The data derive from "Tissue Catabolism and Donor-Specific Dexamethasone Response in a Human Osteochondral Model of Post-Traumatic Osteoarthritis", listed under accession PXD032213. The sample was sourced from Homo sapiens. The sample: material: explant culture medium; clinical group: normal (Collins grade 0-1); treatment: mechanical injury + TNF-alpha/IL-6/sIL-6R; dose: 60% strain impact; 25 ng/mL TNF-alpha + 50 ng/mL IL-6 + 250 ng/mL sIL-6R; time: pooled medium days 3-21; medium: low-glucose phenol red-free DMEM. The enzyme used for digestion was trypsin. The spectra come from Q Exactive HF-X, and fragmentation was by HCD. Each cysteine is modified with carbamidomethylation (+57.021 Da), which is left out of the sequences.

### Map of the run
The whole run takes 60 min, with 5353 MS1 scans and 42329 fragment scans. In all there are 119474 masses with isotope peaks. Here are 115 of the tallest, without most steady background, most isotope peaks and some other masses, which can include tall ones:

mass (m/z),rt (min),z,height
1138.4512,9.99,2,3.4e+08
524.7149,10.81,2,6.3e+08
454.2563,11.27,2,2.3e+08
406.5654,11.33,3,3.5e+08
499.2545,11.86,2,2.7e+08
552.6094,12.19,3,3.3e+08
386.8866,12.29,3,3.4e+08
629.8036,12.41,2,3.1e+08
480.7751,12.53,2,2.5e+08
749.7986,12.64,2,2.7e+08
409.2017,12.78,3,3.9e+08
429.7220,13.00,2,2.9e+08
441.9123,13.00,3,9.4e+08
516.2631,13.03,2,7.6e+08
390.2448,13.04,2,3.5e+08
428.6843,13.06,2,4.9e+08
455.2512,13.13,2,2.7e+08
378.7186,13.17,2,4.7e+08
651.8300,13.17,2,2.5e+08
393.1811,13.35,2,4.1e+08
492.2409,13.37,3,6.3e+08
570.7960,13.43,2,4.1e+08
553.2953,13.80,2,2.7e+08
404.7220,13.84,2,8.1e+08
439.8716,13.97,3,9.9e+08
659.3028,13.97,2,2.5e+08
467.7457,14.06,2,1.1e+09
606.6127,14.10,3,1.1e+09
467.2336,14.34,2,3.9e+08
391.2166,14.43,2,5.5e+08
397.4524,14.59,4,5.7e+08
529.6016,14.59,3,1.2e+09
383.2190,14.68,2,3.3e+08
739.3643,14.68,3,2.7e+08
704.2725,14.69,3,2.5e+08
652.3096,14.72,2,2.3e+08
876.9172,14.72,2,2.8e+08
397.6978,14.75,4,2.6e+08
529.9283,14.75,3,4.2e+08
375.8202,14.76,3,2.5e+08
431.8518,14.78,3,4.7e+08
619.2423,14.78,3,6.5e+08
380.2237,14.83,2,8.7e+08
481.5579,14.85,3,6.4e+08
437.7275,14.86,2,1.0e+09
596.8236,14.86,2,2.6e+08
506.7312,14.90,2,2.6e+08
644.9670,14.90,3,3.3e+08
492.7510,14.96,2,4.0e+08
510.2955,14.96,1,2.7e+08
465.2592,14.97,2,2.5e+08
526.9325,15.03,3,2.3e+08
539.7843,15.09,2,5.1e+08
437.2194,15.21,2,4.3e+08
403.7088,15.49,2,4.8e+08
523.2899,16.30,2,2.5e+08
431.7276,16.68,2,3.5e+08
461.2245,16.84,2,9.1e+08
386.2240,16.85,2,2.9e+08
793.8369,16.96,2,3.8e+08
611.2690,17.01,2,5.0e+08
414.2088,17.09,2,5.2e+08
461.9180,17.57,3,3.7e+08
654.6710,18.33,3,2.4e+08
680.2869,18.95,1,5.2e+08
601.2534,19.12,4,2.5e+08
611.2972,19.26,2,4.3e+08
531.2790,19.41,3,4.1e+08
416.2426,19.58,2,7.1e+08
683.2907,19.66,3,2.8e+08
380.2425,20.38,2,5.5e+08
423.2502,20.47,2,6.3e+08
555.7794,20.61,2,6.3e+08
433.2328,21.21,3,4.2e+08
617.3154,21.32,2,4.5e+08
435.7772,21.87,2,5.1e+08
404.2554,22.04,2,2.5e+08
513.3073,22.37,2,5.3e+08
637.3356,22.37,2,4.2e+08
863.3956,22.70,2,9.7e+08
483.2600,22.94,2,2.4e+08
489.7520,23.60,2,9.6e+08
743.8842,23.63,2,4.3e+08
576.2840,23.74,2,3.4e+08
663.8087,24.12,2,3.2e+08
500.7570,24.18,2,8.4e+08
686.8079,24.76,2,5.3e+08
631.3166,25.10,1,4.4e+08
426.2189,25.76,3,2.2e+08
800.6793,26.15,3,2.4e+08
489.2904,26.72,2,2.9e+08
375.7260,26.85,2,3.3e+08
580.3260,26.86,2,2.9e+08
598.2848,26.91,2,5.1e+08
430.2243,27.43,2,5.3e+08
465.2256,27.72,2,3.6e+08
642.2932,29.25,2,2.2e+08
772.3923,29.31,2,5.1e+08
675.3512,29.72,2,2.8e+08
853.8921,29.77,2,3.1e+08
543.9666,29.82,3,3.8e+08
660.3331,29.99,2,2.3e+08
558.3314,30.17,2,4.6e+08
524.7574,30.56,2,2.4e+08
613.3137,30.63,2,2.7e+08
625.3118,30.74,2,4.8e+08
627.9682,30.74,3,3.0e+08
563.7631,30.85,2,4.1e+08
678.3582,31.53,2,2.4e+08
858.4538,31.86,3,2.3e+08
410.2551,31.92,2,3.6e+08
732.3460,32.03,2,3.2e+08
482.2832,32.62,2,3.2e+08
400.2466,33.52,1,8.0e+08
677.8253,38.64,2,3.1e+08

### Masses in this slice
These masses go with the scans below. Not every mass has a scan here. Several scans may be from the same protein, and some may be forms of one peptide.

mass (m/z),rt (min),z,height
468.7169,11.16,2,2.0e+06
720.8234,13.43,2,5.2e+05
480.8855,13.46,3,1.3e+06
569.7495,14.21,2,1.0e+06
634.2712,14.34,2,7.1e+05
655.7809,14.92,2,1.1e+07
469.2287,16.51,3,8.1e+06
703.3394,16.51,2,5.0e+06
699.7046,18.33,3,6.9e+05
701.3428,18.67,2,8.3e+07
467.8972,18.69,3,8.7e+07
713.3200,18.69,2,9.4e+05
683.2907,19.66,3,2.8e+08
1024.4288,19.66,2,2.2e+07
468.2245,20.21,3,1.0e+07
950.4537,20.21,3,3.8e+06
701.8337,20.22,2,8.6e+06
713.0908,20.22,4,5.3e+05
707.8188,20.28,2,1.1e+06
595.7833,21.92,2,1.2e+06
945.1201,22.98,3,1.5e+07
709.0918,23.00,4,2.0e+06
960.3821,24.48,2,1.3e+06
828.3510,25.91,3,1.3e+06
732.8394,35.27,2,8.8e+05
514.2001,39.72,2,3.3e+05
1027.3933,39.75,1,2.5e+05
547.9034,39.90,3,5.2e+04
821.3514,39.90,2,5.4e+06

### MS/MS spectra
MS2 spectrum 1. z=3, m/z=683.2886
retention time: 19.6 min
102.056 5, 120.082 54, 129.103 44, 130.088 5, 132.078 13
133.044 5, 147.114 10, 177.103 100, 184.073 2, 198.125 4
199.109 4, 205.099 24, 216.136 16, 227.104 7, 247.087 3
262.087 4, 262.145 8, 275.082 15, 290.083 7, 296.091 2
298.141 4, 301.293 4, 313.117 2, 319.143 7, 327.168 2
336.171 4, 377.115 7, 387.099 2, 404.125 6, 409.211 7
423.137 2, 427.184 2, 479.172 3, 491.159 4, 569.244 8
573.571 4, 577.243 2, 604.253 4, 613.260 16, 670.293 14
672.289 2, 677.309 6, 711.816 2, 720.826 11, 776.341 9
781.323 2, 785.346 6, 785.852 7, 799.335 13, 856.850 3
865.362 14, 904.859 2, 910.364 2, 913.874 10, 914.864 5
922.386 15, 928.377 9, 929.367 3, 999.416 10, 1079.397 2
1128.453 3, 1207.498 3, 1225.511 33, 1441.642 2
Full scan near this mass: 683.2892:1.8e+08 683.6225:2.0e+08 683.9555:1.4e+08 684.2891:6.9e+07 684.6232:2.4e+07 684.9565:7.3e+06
Matched peaks: 147.114 [y1] | 262.145 [y2] | 409.211 [y3] | 569.244 [y4] | 670.293 [y5] | 799.335 [y6] | 928.377 [y7] | 999.416 [y8] | 1128.453 [y9] | 1225.511 [y10] | 613.260 [y10++] | 677.309 [y11++] | 720.826 [y12++] | 785.346 [y13++] | 865.362 [y14++] | 577.243 [y14+++] | 922.386 [y15++] | 205.099 [b2] | 319.143 [b3] | 479.172 [b4] | 129.103 [y1-H2O] | 130.088 [y1-NH3] | 781.323 [y6-H2O] | 910.364 [y7-H2O] | 1207.498 [y10-H2O] | 604.253 [y10-H2O++] | 711.816 [y12-H2O++] | 776.341 [y13-H2O++] | 856.850 [y14-NH3++] | 913.874 [y15-NH3++] | 177.103 [a2] | 198.125 [internal-SK-H2O] | 199.109 [internal-PE-CO] | 216.136 [internal-SK] | 227.104 [internal-PE] | 247.087 [internal-NC-CO] | 262.087 [internal-TC] | 275.082 [internal-NC] | 290.083 [internal-CE] | 298.141 [internal-PEA] | 377.115 [internal-CES] | 404.125 [internal-NCE] | 423.137 [internal-CFD] | 427.184 [internal-PEAE] | 491.159 [internal-NCES] | 102.056 [imm. E] | 120.082 [imm. F] | 133.044 [imm. C(cam)] | 785.852 [y13++ isotope]
Hits:
1) GFNCESKPEAEETCFDK (firm, 99%)
Protein: Fibronectin (FN1, P02751)

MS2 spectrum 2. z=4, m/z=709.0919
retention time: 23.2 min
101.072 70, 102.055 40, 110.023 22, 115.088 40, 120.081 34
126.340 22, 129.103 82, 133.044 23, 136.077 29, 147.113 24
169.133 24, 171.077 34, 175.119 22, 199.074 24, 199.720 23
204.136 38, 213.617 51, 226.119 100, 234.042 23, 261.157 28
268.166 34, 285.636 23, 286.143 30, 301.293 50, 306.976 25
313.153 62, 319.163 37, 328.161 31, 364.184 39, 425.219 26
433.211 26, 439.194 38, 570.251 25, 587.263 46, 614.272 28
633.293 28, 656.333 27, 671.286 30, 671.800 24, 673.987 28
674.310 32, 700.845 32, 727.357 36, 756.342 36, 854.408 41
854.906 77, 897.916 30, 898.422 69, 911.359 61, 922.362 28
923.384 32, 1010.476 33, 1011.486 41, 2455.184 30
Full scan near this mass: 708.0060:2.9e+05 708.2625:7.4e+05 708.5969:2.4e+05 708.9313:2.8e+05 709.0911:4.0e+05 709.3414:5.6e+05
Matched peaks: 147.113 [y1] | 204.136 [y2] | 319.163 [y3] | 911.359 [y8] | 671.286 [y12++] | 756.342 [y14++] | 854.408 [y16++] | 897.916 [y17++] | 1010.476 [y19++] | 673.987 [y19+++] | 328.161 [b3] | 587.263 [b5] | 129.103 [y1-H2O] | 439.194 [b4-NH3] | 101.072 [a1] | 268.166 [internal-PVA] | 313.153 [internal-PQS] | 133.044 [imm. C(cam)] | 136.077 [imm. Y] | 854.906 [y16++ isotope]
Hits:
1) QAQQMVQPQSPVAVSQSKPGCYDN(+0.98)GK (good, 90%)
Protein: Fibronectin (FN1, P02751)

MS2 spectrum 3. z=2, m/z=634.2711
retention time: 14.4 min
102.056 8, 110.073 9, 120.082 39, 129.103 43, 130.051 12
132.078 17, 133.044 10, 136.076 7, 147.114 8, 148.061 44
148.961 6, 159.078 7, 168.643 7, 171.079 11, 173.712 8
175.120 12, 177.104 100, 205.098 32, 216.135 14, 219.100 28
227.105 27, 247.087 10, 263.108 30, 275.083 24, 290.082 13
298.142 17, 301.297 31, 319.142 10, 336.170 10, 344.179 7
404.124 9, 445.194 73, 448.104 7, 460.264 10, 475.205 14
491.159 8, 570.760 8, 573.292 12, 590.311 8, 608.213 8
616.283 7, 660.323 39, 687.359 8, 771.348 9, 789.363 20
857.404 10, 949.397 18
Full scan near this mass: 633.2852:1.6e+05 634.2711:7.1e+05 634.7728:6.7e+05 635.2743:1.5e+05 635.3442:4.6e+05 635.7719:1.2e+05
Relative to scan 1, this peptide measures about 780.32 Da lighter. Shared peaks include that scan's b2 and b3. Shifted by that mass, divided by the ion's charge: scan 1's y7 to 148.061 (y1 here), y8 to 219.100 (y2 here), y10 to 445.194 (y4 here), y14++ to 475.205 (y8++ here).
Matched peaks: 148.061 [y1] | 219.100 [y2] | 445.194 [y4] | 573.292 [y5] | 660.323 [y6] | 789.363 [y7] | 949.397 [y8] | 475.205 [y8++] | 205.098 [b2] | 319.142 [b3] | 608.213 [b5] | 130.051 [y1-H2O] | 771.348 [y7-H2O] | 177.104 [a2] | 216.135 [internal-SK] | 227.105 [internal-PE] | 247.087 [internal-NC-CO] | 275.083 [internal-NC] | 290.082 [internal-CE] | 298.142 [internal-PEA] | 404.124 [internal-NCE] | 491.159 [internal-NCES] | 102.056 [imm. E] | 120.082 [imm. F] | 133.044 [imm. C(cam)]
Hits:
1) GFNCESKPEAE (firm, 99%)
Protein: Fibronectin (FN1, P02751)

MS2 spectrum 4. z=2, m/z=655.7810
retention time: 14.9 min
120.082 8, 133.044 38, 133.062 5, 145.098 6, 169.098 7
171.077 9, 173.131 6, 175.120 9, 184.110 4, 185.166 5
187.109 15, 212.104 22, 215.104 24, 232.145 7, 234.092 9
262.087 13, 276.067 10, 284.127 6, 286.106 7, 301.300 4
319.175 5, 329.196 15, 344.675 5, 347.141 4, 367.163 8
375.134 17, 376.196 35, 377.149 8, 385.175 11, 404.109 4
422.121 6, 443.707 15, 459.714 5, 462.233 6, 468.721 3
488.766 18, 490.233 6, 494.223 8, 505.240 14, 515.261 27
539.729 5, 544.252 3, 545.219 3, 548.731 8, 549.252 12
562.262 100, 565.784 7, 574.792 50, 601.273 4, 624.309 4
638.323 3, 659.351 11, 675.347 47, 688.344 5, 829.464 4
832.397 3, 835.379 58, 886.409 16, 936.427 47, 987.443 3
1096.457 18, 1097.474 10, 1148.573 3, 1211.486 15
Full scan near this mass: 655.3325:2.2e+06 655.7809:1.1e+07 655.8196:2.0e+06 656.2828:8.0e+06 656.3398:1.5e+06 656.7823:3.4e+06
Matched peaks: 175.120 [y1] | 232.145 [y2] | 319.175 [y3] | 376.196 [y4] | 505.240 [y5] | 562.262 [y6] | 675.347 [y7] | 835.379 [y8] | 936.427 [y9] | 468.721 [y9++] | 1096.457 [y10] | 548.731 [y10++] | 1211.486 [y11] | 215.104 [b2] | 375.134 [b3] | 544.252 [y6-H2O] | 459.714 [y9-H2O++] | 539.729 [y10-H2O++] | 187.109 [a2] | 347.141 [a3] | 234.092 [internal-CT-CO] | 262.087 [internal-CT] | 276.067 [internal-DC] | 404.109 [internal-CTC-H2O] | 422.121 [internal-CTC] | 133.044 [imm. C(cam)]
Hits:
1) VDCTCLGEGSGR (firm, 99%)
Protein: Fibronectin (FN1, P02751)

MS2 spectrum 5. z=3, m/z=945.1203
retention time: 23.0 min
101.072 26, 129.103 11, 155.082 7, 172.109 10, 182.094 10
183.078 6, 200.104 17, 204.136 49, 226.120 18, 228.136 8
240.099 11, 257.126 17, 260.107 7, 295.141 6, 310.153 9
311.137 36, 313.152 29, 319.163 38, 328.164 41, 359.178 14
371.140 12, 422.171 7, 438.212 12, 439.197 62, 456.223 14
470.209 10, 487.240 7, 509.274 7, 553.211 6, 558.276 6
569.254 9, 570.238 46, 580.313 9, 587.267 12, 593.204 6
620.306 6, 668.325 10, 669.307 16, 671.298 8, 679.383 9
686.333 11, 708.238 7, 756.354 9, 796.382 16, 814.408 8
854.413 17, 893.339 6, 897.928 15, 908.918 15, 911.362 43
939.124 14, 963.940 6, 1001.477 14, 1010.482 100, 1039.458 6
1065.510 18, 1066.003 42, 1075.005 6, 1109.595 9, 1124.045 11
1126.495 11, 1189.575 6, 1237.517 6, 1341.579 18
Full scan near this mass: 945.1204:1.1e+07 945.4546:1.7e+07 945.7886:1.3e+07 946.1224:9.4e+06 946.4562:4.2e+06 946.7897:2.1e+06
Same neutral mass as scan 2, at another charge and at about the same time. Shared peaks include that scan's y2, y3, y8, y12++, y14++, y16++, y17++ and y19++.
Matched peaks: 204.136 [y2] | 319.163 [y3] | 911.362 [y8] | 1039.458 [y9] | 1126.495 [y10] | 1341.579 [y12] | 671.298 [y12++] | 756.354 [y14++] | 854.413 [y16++] | 897.928 [y17++] | 1010.482 [y19++] | 1124.045 [y21++] | 1189.575 [y22++] | 200.104 [b2] | 328.164 [b3] | 456.223 [b4] | 587.267 [b5] | 686.333 [b6] | 129.103 [y1-H2O] | 1237.517 [y11-NH3] | 1001.477 [y19-H2O++] | 1065.510 [y20-H2O++] | 1066.003 [y20-NH3++] | 182.094 [b2-H2O] | 183.078 [b2-NH3] | 310.153 [b3-H2O] | 311.137 [b3-NH3] | 438.212 [b4-H2O] | 439.197 [b4-NH3] | 569.254 [b5-H2O] | 570.238 [b5-NH3] | 668.325 [b6-H2O] | 669.307 [b6-NH3] | 796.382 [b7-H2O] | 101.072 [a1] | 172.109 [a2] | 939.124 [parent-H2O+++] | 155.082 [internal-PG] | 226.120 [internal-QP] | 228.136 [internal-VQ] | 257.126 [internal-QQ] | 260.107 [internal-QM] | 295.141 [internal-PQS-H2O] | 313.152 [internal-PQS] | 359.178 [internal-QMV] | 487.240 [internal-QQMV] | 509.274 [internal-PQSPV] | 580.313 [internal-PQSPVA] | 593.204 [internal-PGCYD] | 708.238 [internal-PGCYDN(+0.98)]
Hits:
1) QAQQMVQPQSPVAVSQSKPGCYDN(+0.98)GK (firm, 99%)
Protein: Fibronectin (FN1, P02751)

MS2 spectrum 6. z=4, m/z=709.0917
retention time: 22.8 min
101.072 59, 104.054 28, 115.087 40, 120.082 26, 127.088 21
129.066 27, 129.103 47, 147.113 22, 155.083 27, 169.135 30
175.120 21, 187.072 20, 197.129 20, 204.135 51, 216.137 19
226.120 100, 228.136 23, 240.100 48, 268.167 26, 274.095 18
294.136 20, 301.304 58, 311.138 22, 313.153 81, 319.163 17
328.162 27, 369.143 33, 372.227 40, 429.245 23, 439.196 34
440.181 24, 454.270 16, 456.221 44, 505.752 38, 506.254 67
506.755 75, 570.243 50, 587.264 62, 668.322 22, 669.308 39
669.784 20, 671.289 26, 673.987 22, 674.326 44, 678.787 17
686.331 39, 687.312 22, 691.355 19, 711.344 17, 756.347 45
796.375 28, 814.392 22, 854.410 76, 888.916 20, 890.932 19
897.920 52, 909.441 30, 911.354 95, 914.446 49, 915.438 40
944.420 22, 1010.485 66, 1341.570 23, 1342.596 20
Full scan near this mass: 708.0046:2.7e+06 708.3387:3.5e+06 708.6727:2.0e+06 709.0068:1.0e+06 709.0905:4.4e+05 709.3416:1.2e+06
Same precursor as scan 2 and at about the same time. The peaks in common include scan 2's y3, y8, y12++, y14++, y16++, y17++, y19++ and y19+++.
Matched peaks: 147.113 [y1] | 204.135 [y2] | 319.163 [y3] | 911.354 [y8] | 1341.570 [y12] | 671.289 [y12++] | 756.347 [y14++] | 854.410 [y16++] | 897.920 [y17++] | 1010.485 [y19++] | 673.987 [y19+++] | 328.162 [b3] | 456.221 [b4] | 587.264 [b5] | 686.331 [b6] | 814.392 [b7] | 129.103 [y1-H2O] | 888.916 [y17-H2O++] | 311.138 [b3-NH3] | 439.196 [b4-NH3] | 570.243 [b5-NH3] | 668.322 [b6-H2O] | 669.308 [b6-NH3] | 796.375 [b7-H2O] | 101.072 [a1] | 127.088 [internal-PG-CO] | 155.083 [internal-PG] | 169.135 [internal-PV-CO] | 197.129 [internal-PV] | 216.137 [internal-SK] | 226.120 [internal-QP] | 228.136 [internal-VQ] | 268.167 [internal-PVA] | 313.153 [internal-PQS] | 454.270 [internal-PVAVS] | 104.054 [imm. M] | 674.326 [y19+++ isotope]
Hits:
1) QAQQMVQPQSPVAVSQSKPGCYDN(+0.98)GK (firm, 98%)
Protein: Fibronectin (FN1, P02751)

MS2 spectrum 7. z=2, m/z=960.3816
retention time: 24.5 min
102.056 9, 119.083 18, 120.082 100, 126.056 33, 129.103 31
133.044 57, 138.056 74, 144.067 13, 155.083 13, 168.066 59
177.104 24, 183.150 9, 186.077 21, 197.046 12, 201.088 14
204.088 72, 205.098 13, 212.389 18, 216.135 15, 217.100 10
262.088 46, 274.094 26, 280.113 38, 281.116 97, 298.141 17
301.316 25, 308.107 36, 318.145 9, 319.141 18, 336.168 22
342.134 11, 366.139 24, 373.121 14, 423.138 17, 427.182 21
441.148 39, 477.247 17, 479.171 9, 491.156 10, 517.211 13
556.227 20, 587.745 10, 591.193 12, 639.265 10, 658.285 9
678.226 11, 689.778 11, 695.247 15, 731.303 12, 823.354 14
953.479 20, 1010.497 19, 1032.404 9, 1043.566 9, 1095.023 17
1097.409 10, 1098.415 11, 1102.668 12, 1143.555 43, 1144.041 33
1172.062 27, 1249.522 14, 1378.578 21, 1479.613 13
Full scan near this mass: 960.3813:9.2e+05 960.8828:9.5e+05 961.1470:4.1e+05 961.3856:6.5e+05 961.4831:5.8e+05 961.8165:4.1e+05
Against scan 1, the neutral mass is about 128.10 Da lighter. The peaks in common include scan 1's b2, b3 and b4. Shifted by that mass: that scan's y3 to 281.116 (y2 here), y4 to 441.148 (y3 here), y10 to 1097.409 (y9 here).
Matched peaks: 281.116 [y2] | 441.148 [y3] | 1097.409 [y9] | 205.098 [b2] | 319.141 [b3] | 479.171 [b4] | 695.247 [b6] | 823.354 [b7] | 1249.522 [b11] | 1378.578 [b12] | 689.778 [b12++] | 1479.613 [b13] | 423.138 [y3-H2O] | 591.193 [b5-NH3] | 678.226 [b6-NH3] | 1032.404 [b9-NH3] | 731.303 [b13-H2O++] | 177.104 [a2] | 298.141 [internal-PEA] | 427.182 [internal-PEAE] | 491.156 [internal-NCES] | 556.227 [internal-PEAEE] | 102.056 [imm. E] | 120.082 [imm. F] | 133.044 [imm. C(cam)] | 1098.415 [y9 isotope]
Hits:
1) GFNCESKPEAEETCFD (firm, 99%)
Protein: Fibronectin (FN1, P02751)

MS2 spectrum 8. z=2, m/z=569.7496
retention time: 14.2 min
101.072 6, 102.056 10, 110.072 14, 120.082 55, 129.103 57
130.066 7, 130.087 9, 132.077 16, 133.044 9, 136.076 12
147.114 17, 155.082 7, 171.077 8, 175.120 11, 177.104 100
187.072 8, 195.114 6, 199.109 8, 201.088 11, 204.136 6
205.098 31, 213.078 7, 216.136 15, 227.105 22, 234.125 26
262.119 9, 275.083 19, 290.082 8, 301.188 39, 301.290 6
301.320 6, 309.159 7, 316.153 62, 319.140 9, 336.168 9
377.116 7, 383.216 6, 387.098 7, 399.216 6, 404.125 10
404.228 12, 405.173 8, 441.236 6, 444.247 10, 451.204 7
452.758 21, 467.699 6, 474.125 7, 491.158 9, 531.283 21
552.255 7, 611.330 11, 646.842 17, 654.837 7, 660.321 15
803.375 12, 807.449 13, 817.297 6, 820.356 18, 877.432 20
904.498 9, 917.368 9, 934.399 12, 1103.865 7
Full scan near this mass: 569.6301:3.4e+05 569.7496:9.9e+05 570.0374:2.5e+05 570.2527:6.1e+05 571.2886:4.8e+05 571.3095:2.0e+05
Against scan 3, this peptide measures about 129.04 Da lighter. Shared peaks include that scan's b2 and b3. Shifted by that mass: that scan's y4 to 316.153 (y3 here), y5 to 444.247 (y4 here), y6 to 531.283 (y5 here), y7 to 660.321 (y6 here), y8 to 820.356 (y7 here).
Matched peaks: 316.153 [y3] | 444.247 [y4] | 531.283 [y5] | 660.321 [y6] | 820.356 [y7] | 934.399 [y8] | 467.699 [y8++] | 205.098 [b2] | 319.140 [b3] | 201.088 [y2-H2O] | 917.368 [y8-NH3] | 177.104 [a2] | 377.116 [internal-CES] | 404.125 [internal-NCE] | 491.158 [internal-NCES] | 102.056 [imm. E] | 120.082 [imm. F] | 133.044 [imm. C(cam)]
Hits:
1) GFNCESKPEA (firm, 99%)
Protein: Fibronectin (FN1, P02751)

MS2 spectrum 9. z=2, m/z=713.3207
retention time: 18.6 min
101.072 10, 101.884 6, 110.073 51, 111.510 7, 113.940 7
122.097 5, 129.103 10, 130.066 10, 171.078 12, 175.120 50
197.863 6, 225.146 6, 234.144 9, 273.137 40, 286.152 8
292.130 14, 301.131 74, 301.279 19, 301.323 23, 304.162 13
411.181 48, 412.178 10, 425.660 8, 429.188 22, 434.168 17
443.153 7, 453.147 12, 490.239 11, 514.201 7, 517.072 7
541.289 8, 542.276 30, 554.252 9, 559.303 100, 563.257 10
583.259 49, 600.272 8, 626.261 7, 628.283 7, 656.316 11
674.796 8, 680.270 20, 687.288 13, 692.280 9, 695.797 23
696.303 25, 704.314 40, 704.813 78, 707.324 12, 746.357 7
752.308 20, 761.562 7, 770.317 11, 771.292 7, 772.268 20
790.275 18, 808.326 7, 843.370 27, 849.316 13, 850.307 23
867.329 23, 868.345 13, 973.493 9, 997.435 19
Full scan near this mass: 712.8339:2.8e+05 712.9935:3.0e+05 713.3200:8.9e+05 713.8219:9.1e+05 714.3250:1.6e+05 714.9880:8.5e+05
Matched peaks: no assignments
Hits: no peptide assigned

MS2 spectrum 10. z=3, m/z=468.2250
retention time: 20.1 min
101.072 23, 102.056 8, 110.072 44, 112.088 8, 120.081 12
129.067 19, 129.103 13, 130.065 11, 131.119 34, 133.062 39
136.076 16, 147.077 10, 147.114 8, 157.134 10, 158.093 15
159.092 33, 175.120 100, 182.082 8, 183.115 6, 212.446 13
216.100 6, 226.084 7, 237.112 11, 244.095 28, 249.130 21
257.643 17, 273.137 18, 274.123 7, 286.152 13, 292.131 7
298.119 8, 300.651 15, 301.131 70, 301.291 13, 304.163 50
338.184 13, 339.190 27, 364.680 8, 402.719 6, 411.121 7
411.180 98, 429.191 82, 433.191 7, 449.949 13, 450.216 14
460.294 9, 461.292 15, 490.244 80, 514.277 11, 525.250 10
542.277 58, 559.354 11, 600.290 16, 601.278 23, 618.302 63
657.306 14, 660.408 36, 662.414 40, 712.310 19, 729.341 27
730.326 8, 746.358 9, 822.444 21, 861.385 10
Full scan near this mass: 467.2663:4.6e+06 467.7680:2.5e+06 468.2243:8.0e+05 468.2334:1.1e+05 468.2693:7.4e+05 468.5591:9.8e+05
Matched peaks: 175.120 [y1] | 304.163 [y2] | 490.244 [y3] | 618.302 [y4] | 746.358 [y5] | 861.385 [y6] | 301.131 [b2] | 429.191 [b3] | 542.277 [b4] | 657.306 [b5] | 158.093 [y1-NH3] | 286.152 [y2-H2O] | 237.112 [y3-NH3++] | 600.290 [y4-H2O] | 601.278 [y4-NH3] | 300.651 [y4-H2O++] | 729.341 [y5-NH3] | 364.680 [y5-H2O++] | 411.180 [b3-H2O] | 525.250 [b4-NH3] | 273.137 [a2] | 514.277 [a4] | 216.100 [internal-N(+0.98)Q-CO] | 244.095 [internal-N(+0.98)Q] | 292.131 [internal-YQ] | 101.072 [imm. Q] | 102.056 [imm. E] | 110.072 [imm. H] | 112.088 [imm. R-NH3] | 136.076 [imm. Y] | 159.092 [imm. W]
Hits:
1) HYQIN(+0.98)QQWER (firm, 99%)
Protein: Fibronectin (FN1, P02751)

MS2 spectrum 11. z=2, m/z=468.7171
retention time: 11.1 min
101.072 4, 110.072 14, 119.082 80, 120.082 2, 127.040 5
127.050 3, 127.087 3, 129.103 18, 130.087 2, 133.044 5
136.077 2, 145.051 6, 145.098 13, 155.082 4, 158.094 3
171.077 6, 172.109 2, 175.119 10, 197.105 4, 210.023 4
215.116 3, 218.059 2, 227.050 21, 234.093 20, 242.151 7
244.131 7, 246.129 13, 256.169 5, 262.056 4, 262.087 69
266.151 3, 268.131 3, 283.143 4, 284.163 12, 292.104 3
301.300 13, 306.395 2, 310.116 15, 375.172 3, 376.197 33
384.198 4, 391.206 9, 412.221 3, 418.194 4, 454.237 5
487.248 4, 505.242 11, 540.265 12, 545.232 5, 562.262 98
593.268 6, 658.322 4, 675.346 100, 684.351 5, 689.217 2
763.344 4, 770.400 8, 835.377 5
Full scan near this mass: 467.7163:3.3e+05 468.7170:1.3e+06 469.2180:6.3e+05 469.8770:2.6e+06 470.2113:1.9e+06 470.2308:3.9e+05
Against scan 4, the neutral mass is about 374.13 Da lighter. Recurring here: that scan's y1, y4, y5, y6, y7 and y8.
Matched peaks: 175.119 [y1] | 376.197 [y4] | 505.242 [y5] | 562.262 [y6] | 675.346 [y7] | 835.377 [y8] | 418.194 [y8++] | 262.087 [b2] | 375.172 [b3] | 158.094 [y1-NH3] | 215.116 [y2-NH3] | 545.232 [y6-NH3] | 658.322 [y7-NH3] | 234.093 [a2] | 133.044 [imm. C(cam)]
Hits:
1) TCLGEGSGR (firm, 99%)
Protein: Fibronectin (FN1, P02751)

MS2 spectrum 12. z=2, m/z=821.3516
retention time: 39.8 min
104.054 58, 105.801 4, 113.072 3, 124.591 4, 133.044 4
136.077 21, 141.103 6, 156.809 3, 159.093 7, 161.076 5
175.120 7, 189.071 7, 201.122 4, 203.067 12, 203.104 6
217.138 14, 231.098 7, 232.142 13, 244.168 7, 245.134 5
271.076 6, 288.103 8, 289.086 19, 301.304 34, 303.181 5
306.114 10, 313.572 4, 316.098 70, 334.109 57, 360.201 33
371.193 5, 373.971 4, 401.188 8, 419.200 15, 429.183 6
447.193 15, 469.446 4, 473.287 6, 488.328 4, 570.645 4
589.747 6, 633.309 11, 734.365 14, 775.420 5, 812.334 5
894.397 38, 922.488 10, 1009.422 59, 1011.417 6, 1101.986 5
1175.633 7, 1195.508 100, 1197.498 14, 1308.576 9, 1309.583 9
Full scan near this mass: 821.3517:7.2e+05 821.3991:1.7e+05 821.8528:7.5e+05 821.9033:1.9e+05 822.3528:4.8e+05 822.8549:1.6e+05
Matched peaks: 175.120 [y1] | 232.142 [y2] | 303.181 [y3] | 360.201 [y4] | 473.287 [y5] | 734.365 [y7] | 894.397 [y8] | 1009.422 [y9] | 1195.508 [y10] | 203.067 [b2] | 334.109 [b3] | 447.193 [b4] | 589.747 [y10-NH3++] | 316.098 [b3-H2O] | 429.183 [b4-H2O] | 306.114 [a3] | 419.200 [a4] | 217.138 [internal-MI-CO] | 245.134 [internal-MI] | 104.054 [imm. M] | 133.044 [imm. C(cam)] | 159.093 [imm. W]
Hits:
1) DSMIWDCTCIGAGR (firm, 99%)
Protein: Fibronectin (FN1, P02751)

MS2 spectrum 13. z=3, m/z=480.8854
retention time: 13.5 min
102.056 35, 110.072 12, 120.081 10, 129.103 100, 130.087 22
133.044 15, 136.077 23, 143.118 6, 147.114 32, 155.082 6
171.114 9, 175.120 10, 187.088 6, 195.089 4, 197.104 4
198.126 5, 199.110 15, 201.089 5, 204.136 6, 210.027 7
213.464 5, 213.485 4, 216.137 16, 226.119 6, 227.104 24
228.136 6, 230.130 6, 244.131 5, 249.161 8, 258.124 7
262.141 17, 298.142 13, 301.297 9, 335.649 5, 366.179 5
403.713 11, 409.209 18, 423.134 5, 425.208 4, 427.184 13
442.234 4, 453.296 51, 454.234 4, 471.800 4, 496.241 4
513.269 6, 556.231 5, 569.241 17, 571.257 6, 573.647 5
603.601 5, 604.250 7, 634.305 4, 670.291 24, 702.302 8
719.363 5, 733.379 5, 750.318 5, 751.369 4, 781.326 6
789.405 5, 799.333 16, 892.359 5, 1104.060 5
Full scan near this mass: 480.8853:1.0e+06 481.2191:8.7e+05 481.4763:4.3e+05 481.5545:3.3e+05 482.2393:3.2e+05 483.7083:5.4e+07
Against scan 1, this peptide measures about 607.21 Da lighter. Shared peaks include that scan's y1, y2, y3, y4, y5 and y6.
Matched peaks: 147.114 [y1] | 262.141 [y2] | 409.209 [y3] | 569.241 [y4] | 670.291 [y5] | 335.649 [y5++] | 799.333 [y6] | 216.137 [b2] | 442.234 [b4] | 513.269 [b5] | 129.103 [y1-H2O] | 130.087 [y1-NH3] | 244.131 [y2-H2O] | 781.326 [y6-H2O] | 604.250 [y10-H2O++] | 198.126 [b2-H2O] | 199.110 [b2-NH3] | 425.208 [b4-NH3] | 496.241 [b5-NH3] | 298.142 [internal-PEA] | 423.134 [internal-CFD] | 427.184 [internal-PEAE] | 556.231 [internal-PEAEE] | 102.056 [imm. E] | 120.081 [imm. F] | 133.044 [imm. C(cam)]
Hits:
1) SKPEAEETCFDK (firm, 99%)
Protein: Fibronectin (FN1, P02751)

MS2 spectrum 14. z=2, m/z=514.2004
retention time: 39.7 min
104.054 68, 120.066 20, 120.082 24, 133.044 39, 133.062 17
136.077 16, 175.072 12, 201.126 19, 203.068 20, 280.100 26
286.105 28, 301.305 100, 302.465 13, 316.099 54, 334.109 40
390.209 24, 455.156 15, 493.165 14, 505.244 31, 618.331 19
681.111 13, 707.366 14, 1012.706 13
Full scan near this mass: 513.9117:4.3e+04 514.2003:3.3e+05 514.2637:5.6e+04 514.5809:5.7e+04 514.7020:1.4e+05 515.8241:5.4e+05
Relative to scan 12, this peptide measures about 614.30 Da lighter. Shared peaks include scan 12's b2 and b3. Moved by the same mass: scan 12's y7 to 120.066 (y1 here), y8 to 280.100 (y2 here).
Matched peaks: 120.066 [y1] | 280.100 [y2] | 203.068 [b2] | 334.109 [b3] | 316.099 [b3-H2O] | 175.072 [a2] | 104.054 [imm. M] | 133.044 [imm. C(cam)]
Hits:
1) DSMIWDCT (good, 95%)
Protein: Fibronectin (FN1, P02751)

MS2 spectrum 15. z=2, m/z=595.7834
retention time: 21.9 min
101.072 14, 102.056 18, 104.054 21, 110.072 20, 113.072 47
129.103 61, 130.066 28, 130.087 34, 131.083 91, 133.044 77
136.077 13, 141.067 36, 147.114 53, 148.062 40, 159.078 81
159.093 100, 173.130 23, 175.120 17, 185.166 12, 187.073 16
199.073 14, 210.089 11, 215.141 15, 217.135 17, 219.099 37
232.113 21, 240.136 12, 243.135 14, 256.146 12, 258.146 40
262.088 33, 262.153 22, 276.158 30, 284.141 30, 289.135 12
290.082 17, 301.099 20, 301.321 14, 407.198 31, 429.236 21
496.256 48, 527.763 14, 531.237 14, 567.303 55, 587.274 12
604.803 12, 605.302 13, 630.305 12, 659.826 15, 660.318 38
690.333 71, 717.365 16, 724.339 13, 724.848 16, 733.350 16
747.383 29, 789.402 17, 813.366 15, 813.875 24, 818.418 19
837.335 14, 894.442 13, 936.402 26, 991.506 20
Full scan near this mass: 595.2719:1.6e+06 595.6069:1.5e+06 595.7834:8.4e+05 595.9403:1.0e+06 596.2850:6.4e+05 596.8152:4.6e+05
Matched peaks: 148.062 [y1] | 219.099 [y2] | 429.236 [y4] | 717.365 [y6] | 818.418 [y7] | 187.073 [b2] | 159.078 [a2] | 587.274 [parent-NH3++] | 102.056 [imm. E] | 133.044 [imm. C(cam)] | 159.093 [imm. W]
Hits:
1) GEWTCKPIAE (good, 85%)
Protein: Fibronectin (FN1, P02751)

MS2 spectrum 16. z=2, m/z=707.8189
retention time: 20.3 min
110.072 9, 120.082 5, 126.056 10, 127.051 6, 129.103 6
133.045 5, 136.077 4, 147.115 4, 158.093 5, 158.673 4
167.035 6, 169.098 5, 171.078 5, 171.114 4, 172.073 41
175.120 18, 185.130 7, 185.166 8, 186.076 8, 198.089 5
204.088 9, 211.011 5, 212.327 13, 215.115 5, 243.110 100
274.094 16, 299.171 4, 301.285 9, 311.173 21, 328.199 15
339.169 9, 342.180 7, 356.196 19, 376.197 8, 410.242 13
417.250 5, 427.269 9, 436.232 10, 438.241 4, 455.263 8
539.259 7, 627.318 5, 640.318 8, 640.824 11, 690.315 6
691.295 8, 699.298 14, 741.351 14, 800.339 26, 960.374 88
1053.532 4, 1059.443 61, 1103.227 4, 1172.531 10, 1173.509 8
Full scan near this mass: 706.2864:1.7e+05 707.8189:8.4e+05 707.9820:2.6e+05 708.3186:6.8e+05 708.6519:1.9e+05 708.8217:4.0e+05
Matched peaks: 175.120 [y1] | 376.197 [y4] | 539.259 [y5] | 699.298 [y6] | 800.339 [y7] | 960.374 [y8] | 1059.443 [y9] | 1172.531 [y10] | 172.073 [b2] | 243.110 [b3] | 356.196 [b4] | 455.263 [b5] | 158.093 [y1-NH3] | 339.169 [b4-NH3] | 438.241 [b5-NH3] | 215.115 [a3] | 328.199 [a4] | 427.269 [a5] | 185.130 [internal-AL] | 299.171 [internal-NAL] | 133.045 [imm. C(cam)] | 136.077 [imm. Y]
Hits:
1) GNALVCTCYGGSR (firm, 99%)
Protein: Fibronectin (FN1, P02751)

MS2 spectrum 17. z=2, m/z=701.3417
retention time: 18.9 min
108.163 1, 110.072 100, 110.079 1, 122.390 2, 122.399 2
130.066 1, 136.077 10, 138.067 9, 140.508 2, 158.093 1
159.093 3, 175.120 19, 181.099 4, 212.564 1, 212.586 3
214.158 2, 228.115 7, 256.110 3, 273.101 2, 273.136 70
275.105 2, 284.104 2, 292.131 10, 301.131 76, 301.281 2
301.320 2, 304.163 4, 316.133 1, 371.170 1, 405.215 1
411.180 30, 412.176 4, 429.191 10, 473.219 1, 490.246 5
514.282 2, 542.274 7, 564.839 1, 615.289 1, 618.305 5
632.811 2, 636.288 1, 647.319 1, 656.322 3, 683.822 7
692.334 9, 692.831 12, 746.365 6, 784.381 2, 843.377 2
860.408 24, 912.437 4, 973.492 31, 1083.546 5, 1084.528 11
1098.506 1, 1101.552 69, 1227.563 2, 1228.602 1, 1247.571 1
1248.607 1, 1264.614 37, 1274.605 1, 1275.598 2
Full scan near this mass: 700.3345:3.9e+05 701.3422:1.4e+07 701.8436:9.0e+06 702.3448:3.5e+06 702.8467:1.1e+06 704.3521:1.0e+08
Relative to scan 10, this peptide measures about 0.98 Da lighter. Recurring here: that scan's b2, b3, b4, y1, y2, y3, y4 and y5. Shifted by that mass: scan 10's b5 to 656.322, y6 to 860.408.
Matched peaks: 175.120 [y1] | 304.163 [y2] | 490.246 [y3] | 618.305 [y4] | 746.365 [y5] | 860.408 [y6] | 973.492 [y7] | 1101.552 [y8] | 1264.614 [y9] | 632.811 [y9++] | 301.131 [b2] | 429.191 [b3] | 542.274 [b4] | 656.322 [b5] | 784.381 [b6] | 912.437 [b7] | 1227.563 [b9] | 158.093 [y1-NH3] | 473.219 [y3-NH3] | 843.377 [y6-NH3] | 1083.546 [y8-H2O] | 1084.528 [y8-NH3] | 411.180 [b3-H2O] | 273.136 [a2] | 514.282 [a4] | 692.334 [parent-H2O++] | 692.831 [parent-NH3++] | 292.131 [internal-YQ] | 316.133 [internal-WE] | 371.170 [internal-NQQ] | 405.215 [internal-YQI] | 110.072 [imm. H] | 136.077 [imm. Y] | 159.093 [imm. W]
Hits:
1) HYQINQQWER (firm, 99%)
Protein: Fibronectin (FN1, P02751)

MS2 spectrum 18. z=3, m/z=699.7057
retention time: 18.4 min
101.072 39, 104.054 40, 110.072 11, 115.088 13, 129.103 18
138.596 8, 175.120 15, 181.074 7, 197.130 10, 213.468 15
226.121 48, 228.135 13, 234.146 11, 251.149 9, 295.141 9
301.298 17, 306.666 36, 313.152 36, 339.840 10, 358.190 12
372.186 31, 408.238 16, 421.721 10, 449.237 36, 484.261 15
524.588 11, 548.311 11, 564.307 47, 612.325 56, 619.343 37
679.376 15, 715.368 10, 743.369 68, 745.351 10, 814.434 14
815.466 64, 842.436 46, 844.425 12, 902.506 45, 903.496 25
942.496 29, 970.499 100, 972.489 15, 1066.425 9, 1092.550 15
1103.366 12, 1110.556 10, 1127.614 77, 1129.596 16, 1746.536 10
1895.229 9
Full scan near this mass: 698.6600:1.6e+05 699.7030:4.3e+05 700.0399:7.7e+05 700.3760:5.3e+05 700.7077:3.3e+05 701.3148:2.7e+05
Matched peaks: 234.146 [y2] | 449.237 [y4] | 548.311 [y5] | 619.343 [y6] | 815.466 [y8] | 408.238 [y8++] | 902.506 [y9] | 1127.614 [y11] | 564.307 [y11++] | 484.261 [b4] | 612.325 [b5] | 306.666 [b5++] | 743.369 [b6] | 372.186 [b6++] | 842.436 [b7] | 421.721 [b7++] | 970.499 [b8] | 129.103 [y1-H2O] | 715.368 [a6] | 942.496 [a8] | 197.130 [internal-PV] | 226.121 [internal-QP] | 228.135 [internal-VQ] | 295.141 [internal-PQS-H2O] | 313.152 [internal-PQS] | 101.072 [imm. Q] | 104.054 [imm. M]
Hits:
1) RQAQQMVQPQSPVAVSQSK (firm, 99%)
Protein: Fibronectin (FN1, P02751)

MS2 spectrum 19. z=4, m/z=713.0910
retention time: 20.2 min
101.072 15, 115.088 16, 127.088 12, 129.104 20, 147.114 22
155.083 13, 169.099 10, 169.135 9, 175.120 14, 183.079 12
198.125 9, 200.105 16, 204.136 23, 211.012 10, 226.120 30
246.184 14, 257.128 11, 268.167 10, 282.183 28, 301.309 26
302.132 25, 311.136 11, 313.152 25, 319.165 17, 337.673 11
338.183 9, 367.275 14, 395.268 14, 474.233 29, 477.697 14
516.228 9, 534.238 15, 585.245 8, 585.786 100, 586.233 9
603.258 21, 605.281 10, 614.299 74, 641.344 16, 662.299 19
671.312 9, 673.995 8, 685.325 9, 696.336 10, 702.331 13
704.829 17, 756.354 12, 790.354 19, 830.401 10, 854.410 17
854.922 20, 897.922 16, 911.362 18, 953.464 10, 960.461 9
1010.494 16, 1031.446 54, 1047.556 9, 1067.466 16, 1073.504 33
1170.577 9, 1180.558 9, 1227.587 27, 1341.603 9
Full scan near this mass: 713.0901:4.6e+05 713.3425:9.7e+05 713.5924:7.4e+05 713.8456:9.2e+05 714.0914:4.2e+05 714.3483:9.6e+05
Compared with scan 5, the neutral mass is about 16.00 Da heavier. The peaks in common include scan 5's y2, y3, y8, y12, y14++, y16++, y17++ and y19++. Shifted by that mass: that scan's b5 to 603.258, b6 to 702.331.
Matched peaks: 147.114 [y1] | 204.136 [y2] | 319.165 [y3] | 911.362 [y8] | 1341.603 [y12] | 756.354 [y14++] | 854.410 [y16++] | 897.922 [y17++] | 1010.494 [y19++] | 673.995 [y19+++] | 200.105 [b2] | 603.258 [b5] | 702.331 [b6] | 830.401 [b7] | 129.104 [y1-H2O] | 302.132 [y3-NH3] | 662.299 [y12-H2O++] | 183.079 [b2-NH3] | 311.136 [b3-NH3] | 585.245 [b5-H2O] | 586.233 [b5-NH3] | 101.072 [a1] | 268.167 [internal-PVA] | 313.152 [internal-PQS]
Hits:
1) QAQQM(+15.99)VQPQSPVAVSQSKPGCYDN(+0.98)GK (good, 90%)
Protein: Fibronectin (FN1, P02751)

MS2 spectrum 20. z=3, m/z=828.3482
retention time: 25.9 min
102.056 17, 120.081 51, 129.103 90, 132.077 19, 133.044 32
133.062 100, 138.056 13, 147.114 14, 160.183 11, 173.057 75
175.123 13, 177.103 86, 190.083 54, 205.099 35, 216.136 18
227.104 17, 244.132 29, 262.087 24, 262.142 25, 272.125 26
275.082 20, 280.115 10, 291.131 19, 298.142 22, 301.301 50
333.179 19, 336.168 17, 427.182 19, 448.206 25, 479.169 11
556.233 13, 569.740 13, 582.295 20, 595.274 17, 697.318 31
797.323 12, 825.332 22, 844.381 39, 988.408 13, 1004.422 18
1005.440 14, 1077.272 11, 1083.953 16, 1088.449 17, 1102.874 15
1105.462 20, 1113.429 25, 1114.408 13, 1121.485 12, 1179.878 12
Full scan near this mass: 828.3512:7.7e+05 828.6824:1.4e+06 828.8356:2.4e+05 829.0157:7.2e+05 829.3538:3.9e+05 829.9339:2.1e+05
Against scan 1, the neutral mass is about 435.18 Da heavier. Recurring here: that scan's b2 and b4. Shifted by that mass: scan 1's y1 to 582.295 (y5 here), y2 to 697.318 (y6 here), y3 to 844.381 (y7 here), y4 to 1004.422 (y8 here), y5 to 1105.462 (y9 here).
Matched peaks: 133.062 [y1] | 190.083 [y2] | 291.131 [y3] | 582.295 [y5] | 697.318 [y6] | 844.381 [y7] | 1004.422 [y8] | 1105.462 [y9] | 205.099 [b2] | 479.169 [b4] | 173.057 [y2-NH3] | 1088.449 [y9-NH3] | 177.103 [a2] | 216.136 [internal-SK] | 227.104 [internal-PE] | 244.132 [internal-DK] | 262.087 [internal-TC] | 275.082 [internal-NC] | 298.142 [internal-PEA] | 427.182 [internal-PEAE] | 102.056 [imm. E] | 120.081 [imm. F] | 133.044 [imm. C(cam)]
Hits:
1) GFNCESKPEAEETCFDKYTGN (firm, 99%)
Protein: Fibronectin (FN1, P02751)

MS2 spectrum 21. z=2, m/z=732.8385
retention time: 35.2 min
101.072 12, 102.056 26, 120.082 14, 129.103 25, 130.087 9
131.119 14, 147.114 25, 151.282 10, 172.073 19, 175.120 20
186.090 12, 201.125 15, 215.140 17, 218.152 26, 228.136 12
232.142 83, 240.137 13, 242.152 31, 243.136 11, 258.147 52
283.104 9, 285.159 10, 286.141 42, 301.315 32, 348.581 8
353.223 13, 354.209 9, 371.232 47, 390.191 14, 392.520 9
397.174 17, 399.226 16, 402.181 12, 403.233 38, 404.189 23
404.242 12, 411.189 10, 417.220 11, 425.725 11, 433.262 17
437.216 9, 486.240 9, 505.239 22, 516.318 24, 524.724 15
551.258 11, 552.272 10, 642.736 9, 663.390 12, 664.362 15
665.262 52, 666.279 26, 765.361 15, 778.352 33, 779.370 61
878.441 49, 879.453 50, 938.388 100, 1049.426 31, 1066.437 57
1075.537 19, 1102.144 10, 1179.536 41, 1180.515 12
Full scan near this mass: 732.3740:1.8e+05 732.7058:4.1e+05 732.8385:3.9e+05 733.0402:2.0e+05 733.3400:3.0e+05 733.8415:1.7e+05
Matched peaks: 175.120 [y1] | 232.142 [y2] | 404.189 [y4] | 505.239 [y5] | 665.262 [y6] | 778.352 [y7] | 938.388 [y8] | 1066.437 [y9] | 1179.536 [y10] | 286.141 [b3] | 399.226 [b4] | 1049.426 [y9-NH3] | 524.724 [y9-H2O++] | 258.147 [a3] | 371.232 [a4] | 402.181 [internal-LQC] | 101.072 [imm. Q]
Hits:
1) GN(+0.98)LLQCICTGN(+0.98)GR (fair, 75%)
Protein: Fibronectin (FN1, P02751), if the peptide is right

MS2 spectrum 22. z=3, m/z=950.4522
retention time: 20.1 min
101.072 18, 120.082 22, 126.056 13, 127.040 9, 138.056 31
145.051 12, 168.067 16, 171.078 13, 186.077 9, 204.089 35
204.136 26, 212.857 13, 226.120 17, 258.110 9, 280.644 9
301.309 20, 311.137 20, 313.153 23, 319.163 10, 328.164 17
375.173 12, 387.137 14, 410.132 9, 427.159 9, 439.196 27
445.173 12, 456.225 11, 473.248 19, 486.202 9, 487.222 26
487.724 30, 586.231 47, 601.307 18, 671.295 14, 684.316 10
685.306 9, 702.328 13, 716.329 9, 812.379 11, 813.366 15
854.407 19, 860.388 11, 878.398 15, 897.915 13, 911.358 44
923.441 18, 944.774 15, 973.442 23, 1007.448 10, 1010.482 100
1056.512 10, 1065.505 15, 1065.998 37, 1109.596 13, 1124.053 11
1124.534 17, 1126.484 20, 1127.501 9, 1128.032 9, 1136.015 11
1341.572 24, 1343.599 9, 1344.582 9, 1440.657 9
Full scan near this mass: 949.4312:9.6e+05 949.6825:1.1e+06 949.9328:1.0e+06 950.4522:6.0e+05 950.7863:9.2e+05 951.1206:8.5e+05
Same neutral mass as scan 19, at another charge and at about the same time. Recurring here: scan 19's b6, y2, y3, y8, y16++, y17++ and y19++.
Matched peaks: 204.136 [y2] | 319.163 [y3] | 911.358 [y8] | 1126.484 [y10] | 1341.572 [y12] | 671.295 [y12++] | 1440.657 [y13] | 854.407 [y16++] | 897.915 [y17++] | 1010.482 [y19++] | 1124.053 [y21++] | 328.164 [b3] | 456.225 [b4] | 702.328 [b6] | 1065.505 [y20-H2O++] | 1065.998 [y20-NH3++] | 311.137 [b3-NH3] | 439.196 [b4-NH3] | 586.231 [b5-NH3] | 684.316 [b6-H2O] | 685.306 [b6-NH3] | 812.379 [b7-H2O] | 813.366 [b7-NH3] | 1124.534 [b10-H2O] | 1343.599 [b25-NH3++] | 101.072 [a1] | 944.774 [parent-NH3+++] | 226.120 [internal-QP] | 313.153 [internal-PQS] | 375.173 [internal-QM(+15.99)V]
Hits:
1) QAQQM(+15.99)VQPQSPVAVSQSKPGCYDN(+0.98)GK (firm, 99%)
Protein: Fibronectin (FN1, P02751)

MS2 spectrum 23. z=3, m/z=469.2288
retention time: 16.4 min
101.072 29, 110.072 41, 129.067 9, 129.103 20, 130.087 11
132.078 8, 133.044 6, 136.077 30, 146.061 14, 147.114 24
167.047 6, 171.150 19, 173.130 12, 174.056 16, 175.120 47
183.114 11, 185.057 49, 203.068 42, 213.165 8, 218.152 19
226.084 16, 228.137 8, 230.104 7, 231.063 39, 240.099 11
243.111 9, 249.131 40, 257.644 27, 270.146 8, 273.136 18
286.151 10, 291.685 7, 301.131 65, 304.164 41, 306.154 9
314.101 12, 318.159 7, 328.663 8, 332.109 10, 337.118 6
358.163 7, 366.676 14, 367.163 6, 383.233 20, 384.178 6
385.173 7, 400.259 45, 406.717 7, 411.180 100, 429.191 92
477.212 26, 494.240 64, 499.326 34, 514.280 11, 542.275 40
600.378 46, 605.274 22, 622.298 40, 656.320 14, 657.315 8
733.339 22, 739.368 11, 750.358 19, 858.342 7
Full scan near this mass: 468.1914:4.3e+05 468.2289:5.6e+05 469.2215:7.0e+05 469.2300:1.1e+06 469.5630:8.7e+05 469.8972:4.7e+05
Against scan 17, this peptide measures about 4.00 Da heavier. Shared peaks include scan 17's b2, b3, b4, b5, y1 and y2. Shifted by that mass: that scan's y3 to 494.240, y4 to 622.298, y5 to 750.358.
Matched peaks: 175.120 [y1] | 304.164 [y2] | 494.240 [y3] | 622.298 [y4] | 750.358 [y5] | 301.131 [b2] | 429.191 [b3] | 542.275 [b4] | 656.320 [b5] | 328.663 [b5++] | 286.151 [y2-H2O] | 477.212 [y3-NH3] | 605.274 [y4-NH3] | 366.676 [y5-H2O++] | 411.180 [b3-H2O] | 384.178 [b6-NH3++] | 273.136 [a2] | 514.280 [a4] | 228.137 [internal-IN] | 243.111 [internal-NQ] | 101.072 [imm. Q] | 110.072 [imm. H] | 136.077 [imm. Y]
Hits:
1) HYQINQQW(+3.99)ER (good, 90%)
Protein: Fibronectin (FN1, P02751)

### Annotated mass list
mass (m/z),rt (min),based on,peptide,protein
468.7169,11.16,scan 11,TCLGEGSGR,FN1
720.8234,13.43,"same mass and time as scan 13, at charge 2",SKPEAEETCFDK,FN1
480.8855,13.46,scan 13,SKPEAEETCFDK,FN1
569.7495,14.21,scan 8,GFNCESKPEA,FN1
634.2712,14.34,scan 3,GFNCESKPEAE,FN1
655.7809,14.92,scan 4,VDCTCLGEGSGR,FN1
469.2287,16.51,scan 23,HYQINQQW(+3.99)ER,FN1
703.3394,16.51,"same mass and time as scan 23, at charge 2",HYQINQQW(+3.99)ER,FN1
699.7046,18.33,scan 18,RQAQQMVQPQSPVAVSQSK,FN1
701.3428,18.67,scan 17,HYQINQQWER,FN1
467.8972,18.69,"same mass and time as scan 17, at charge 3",HYQINQQWER,FN1
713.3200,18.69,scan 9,unknown,-
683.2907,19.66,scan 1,GFNCESKPEAEETCFDK,FN1
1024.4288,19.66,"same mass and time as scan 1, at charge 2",GFNCESKPEAEETCFDK,FN1
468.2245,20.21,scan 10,HYQIN(+0.98)QQWER,FN1
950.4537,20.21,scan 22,QAQQM(+15.99)VQPQSPVAVSQSKPGCYDN(+0.98)GK,FN1
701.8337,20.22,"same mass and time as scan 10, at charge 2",HYQIN(+0.98)QQWER,FN1
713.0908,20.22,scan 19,QAQQM(+15.99)VQPQSPVAVSQSKPGCYDN(+0.98)GK,FN1
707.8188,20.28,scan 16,GNALVCTCYGGSR,FN1
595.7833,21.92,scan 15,GEWTCKPIAE,FN1
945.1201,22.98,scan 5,QAQQMVQPQSPVAVSQSKPGCYDN(+0.98)GK,FN1
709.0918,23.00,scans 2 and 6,QAQQMVQPQSPVAVSQSKPGCYDN(+0.98)GK,FN1
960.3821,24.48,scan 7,GFNCESKPEAEETCFD,FN1
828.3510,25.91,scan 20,GFNCESKPEAEETCFDKYTGN,FN1
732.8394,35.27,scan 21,GN(+0.98)LLQCICTGN(+0.98)GR (uncertain),"FN1, if the peptide is right"
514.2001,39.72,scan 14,DSMIWDCT,FN1
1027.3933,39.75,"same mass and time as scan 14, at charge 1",DSMIWDCT,FN1
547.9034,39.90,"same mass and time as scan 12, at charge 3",DSMIWDCTCIGAGR,FN1
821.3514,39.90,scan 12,DSMIWDCTCIGAGR,FN1

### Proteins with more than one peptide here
- Scans 1, 2, 3, 4, 5, 6, 7, 8, 10, 11, 12, 13, 14, 15, 16, 17, 18, 19, 20, 22 and 23: 15 peptides of Fibronectin (FN1, P02751). These scans cover residues 31-67, 71-104, 117-130, 175-184 and 211-222 of its 2477 residues. Scan 21 may belong here too.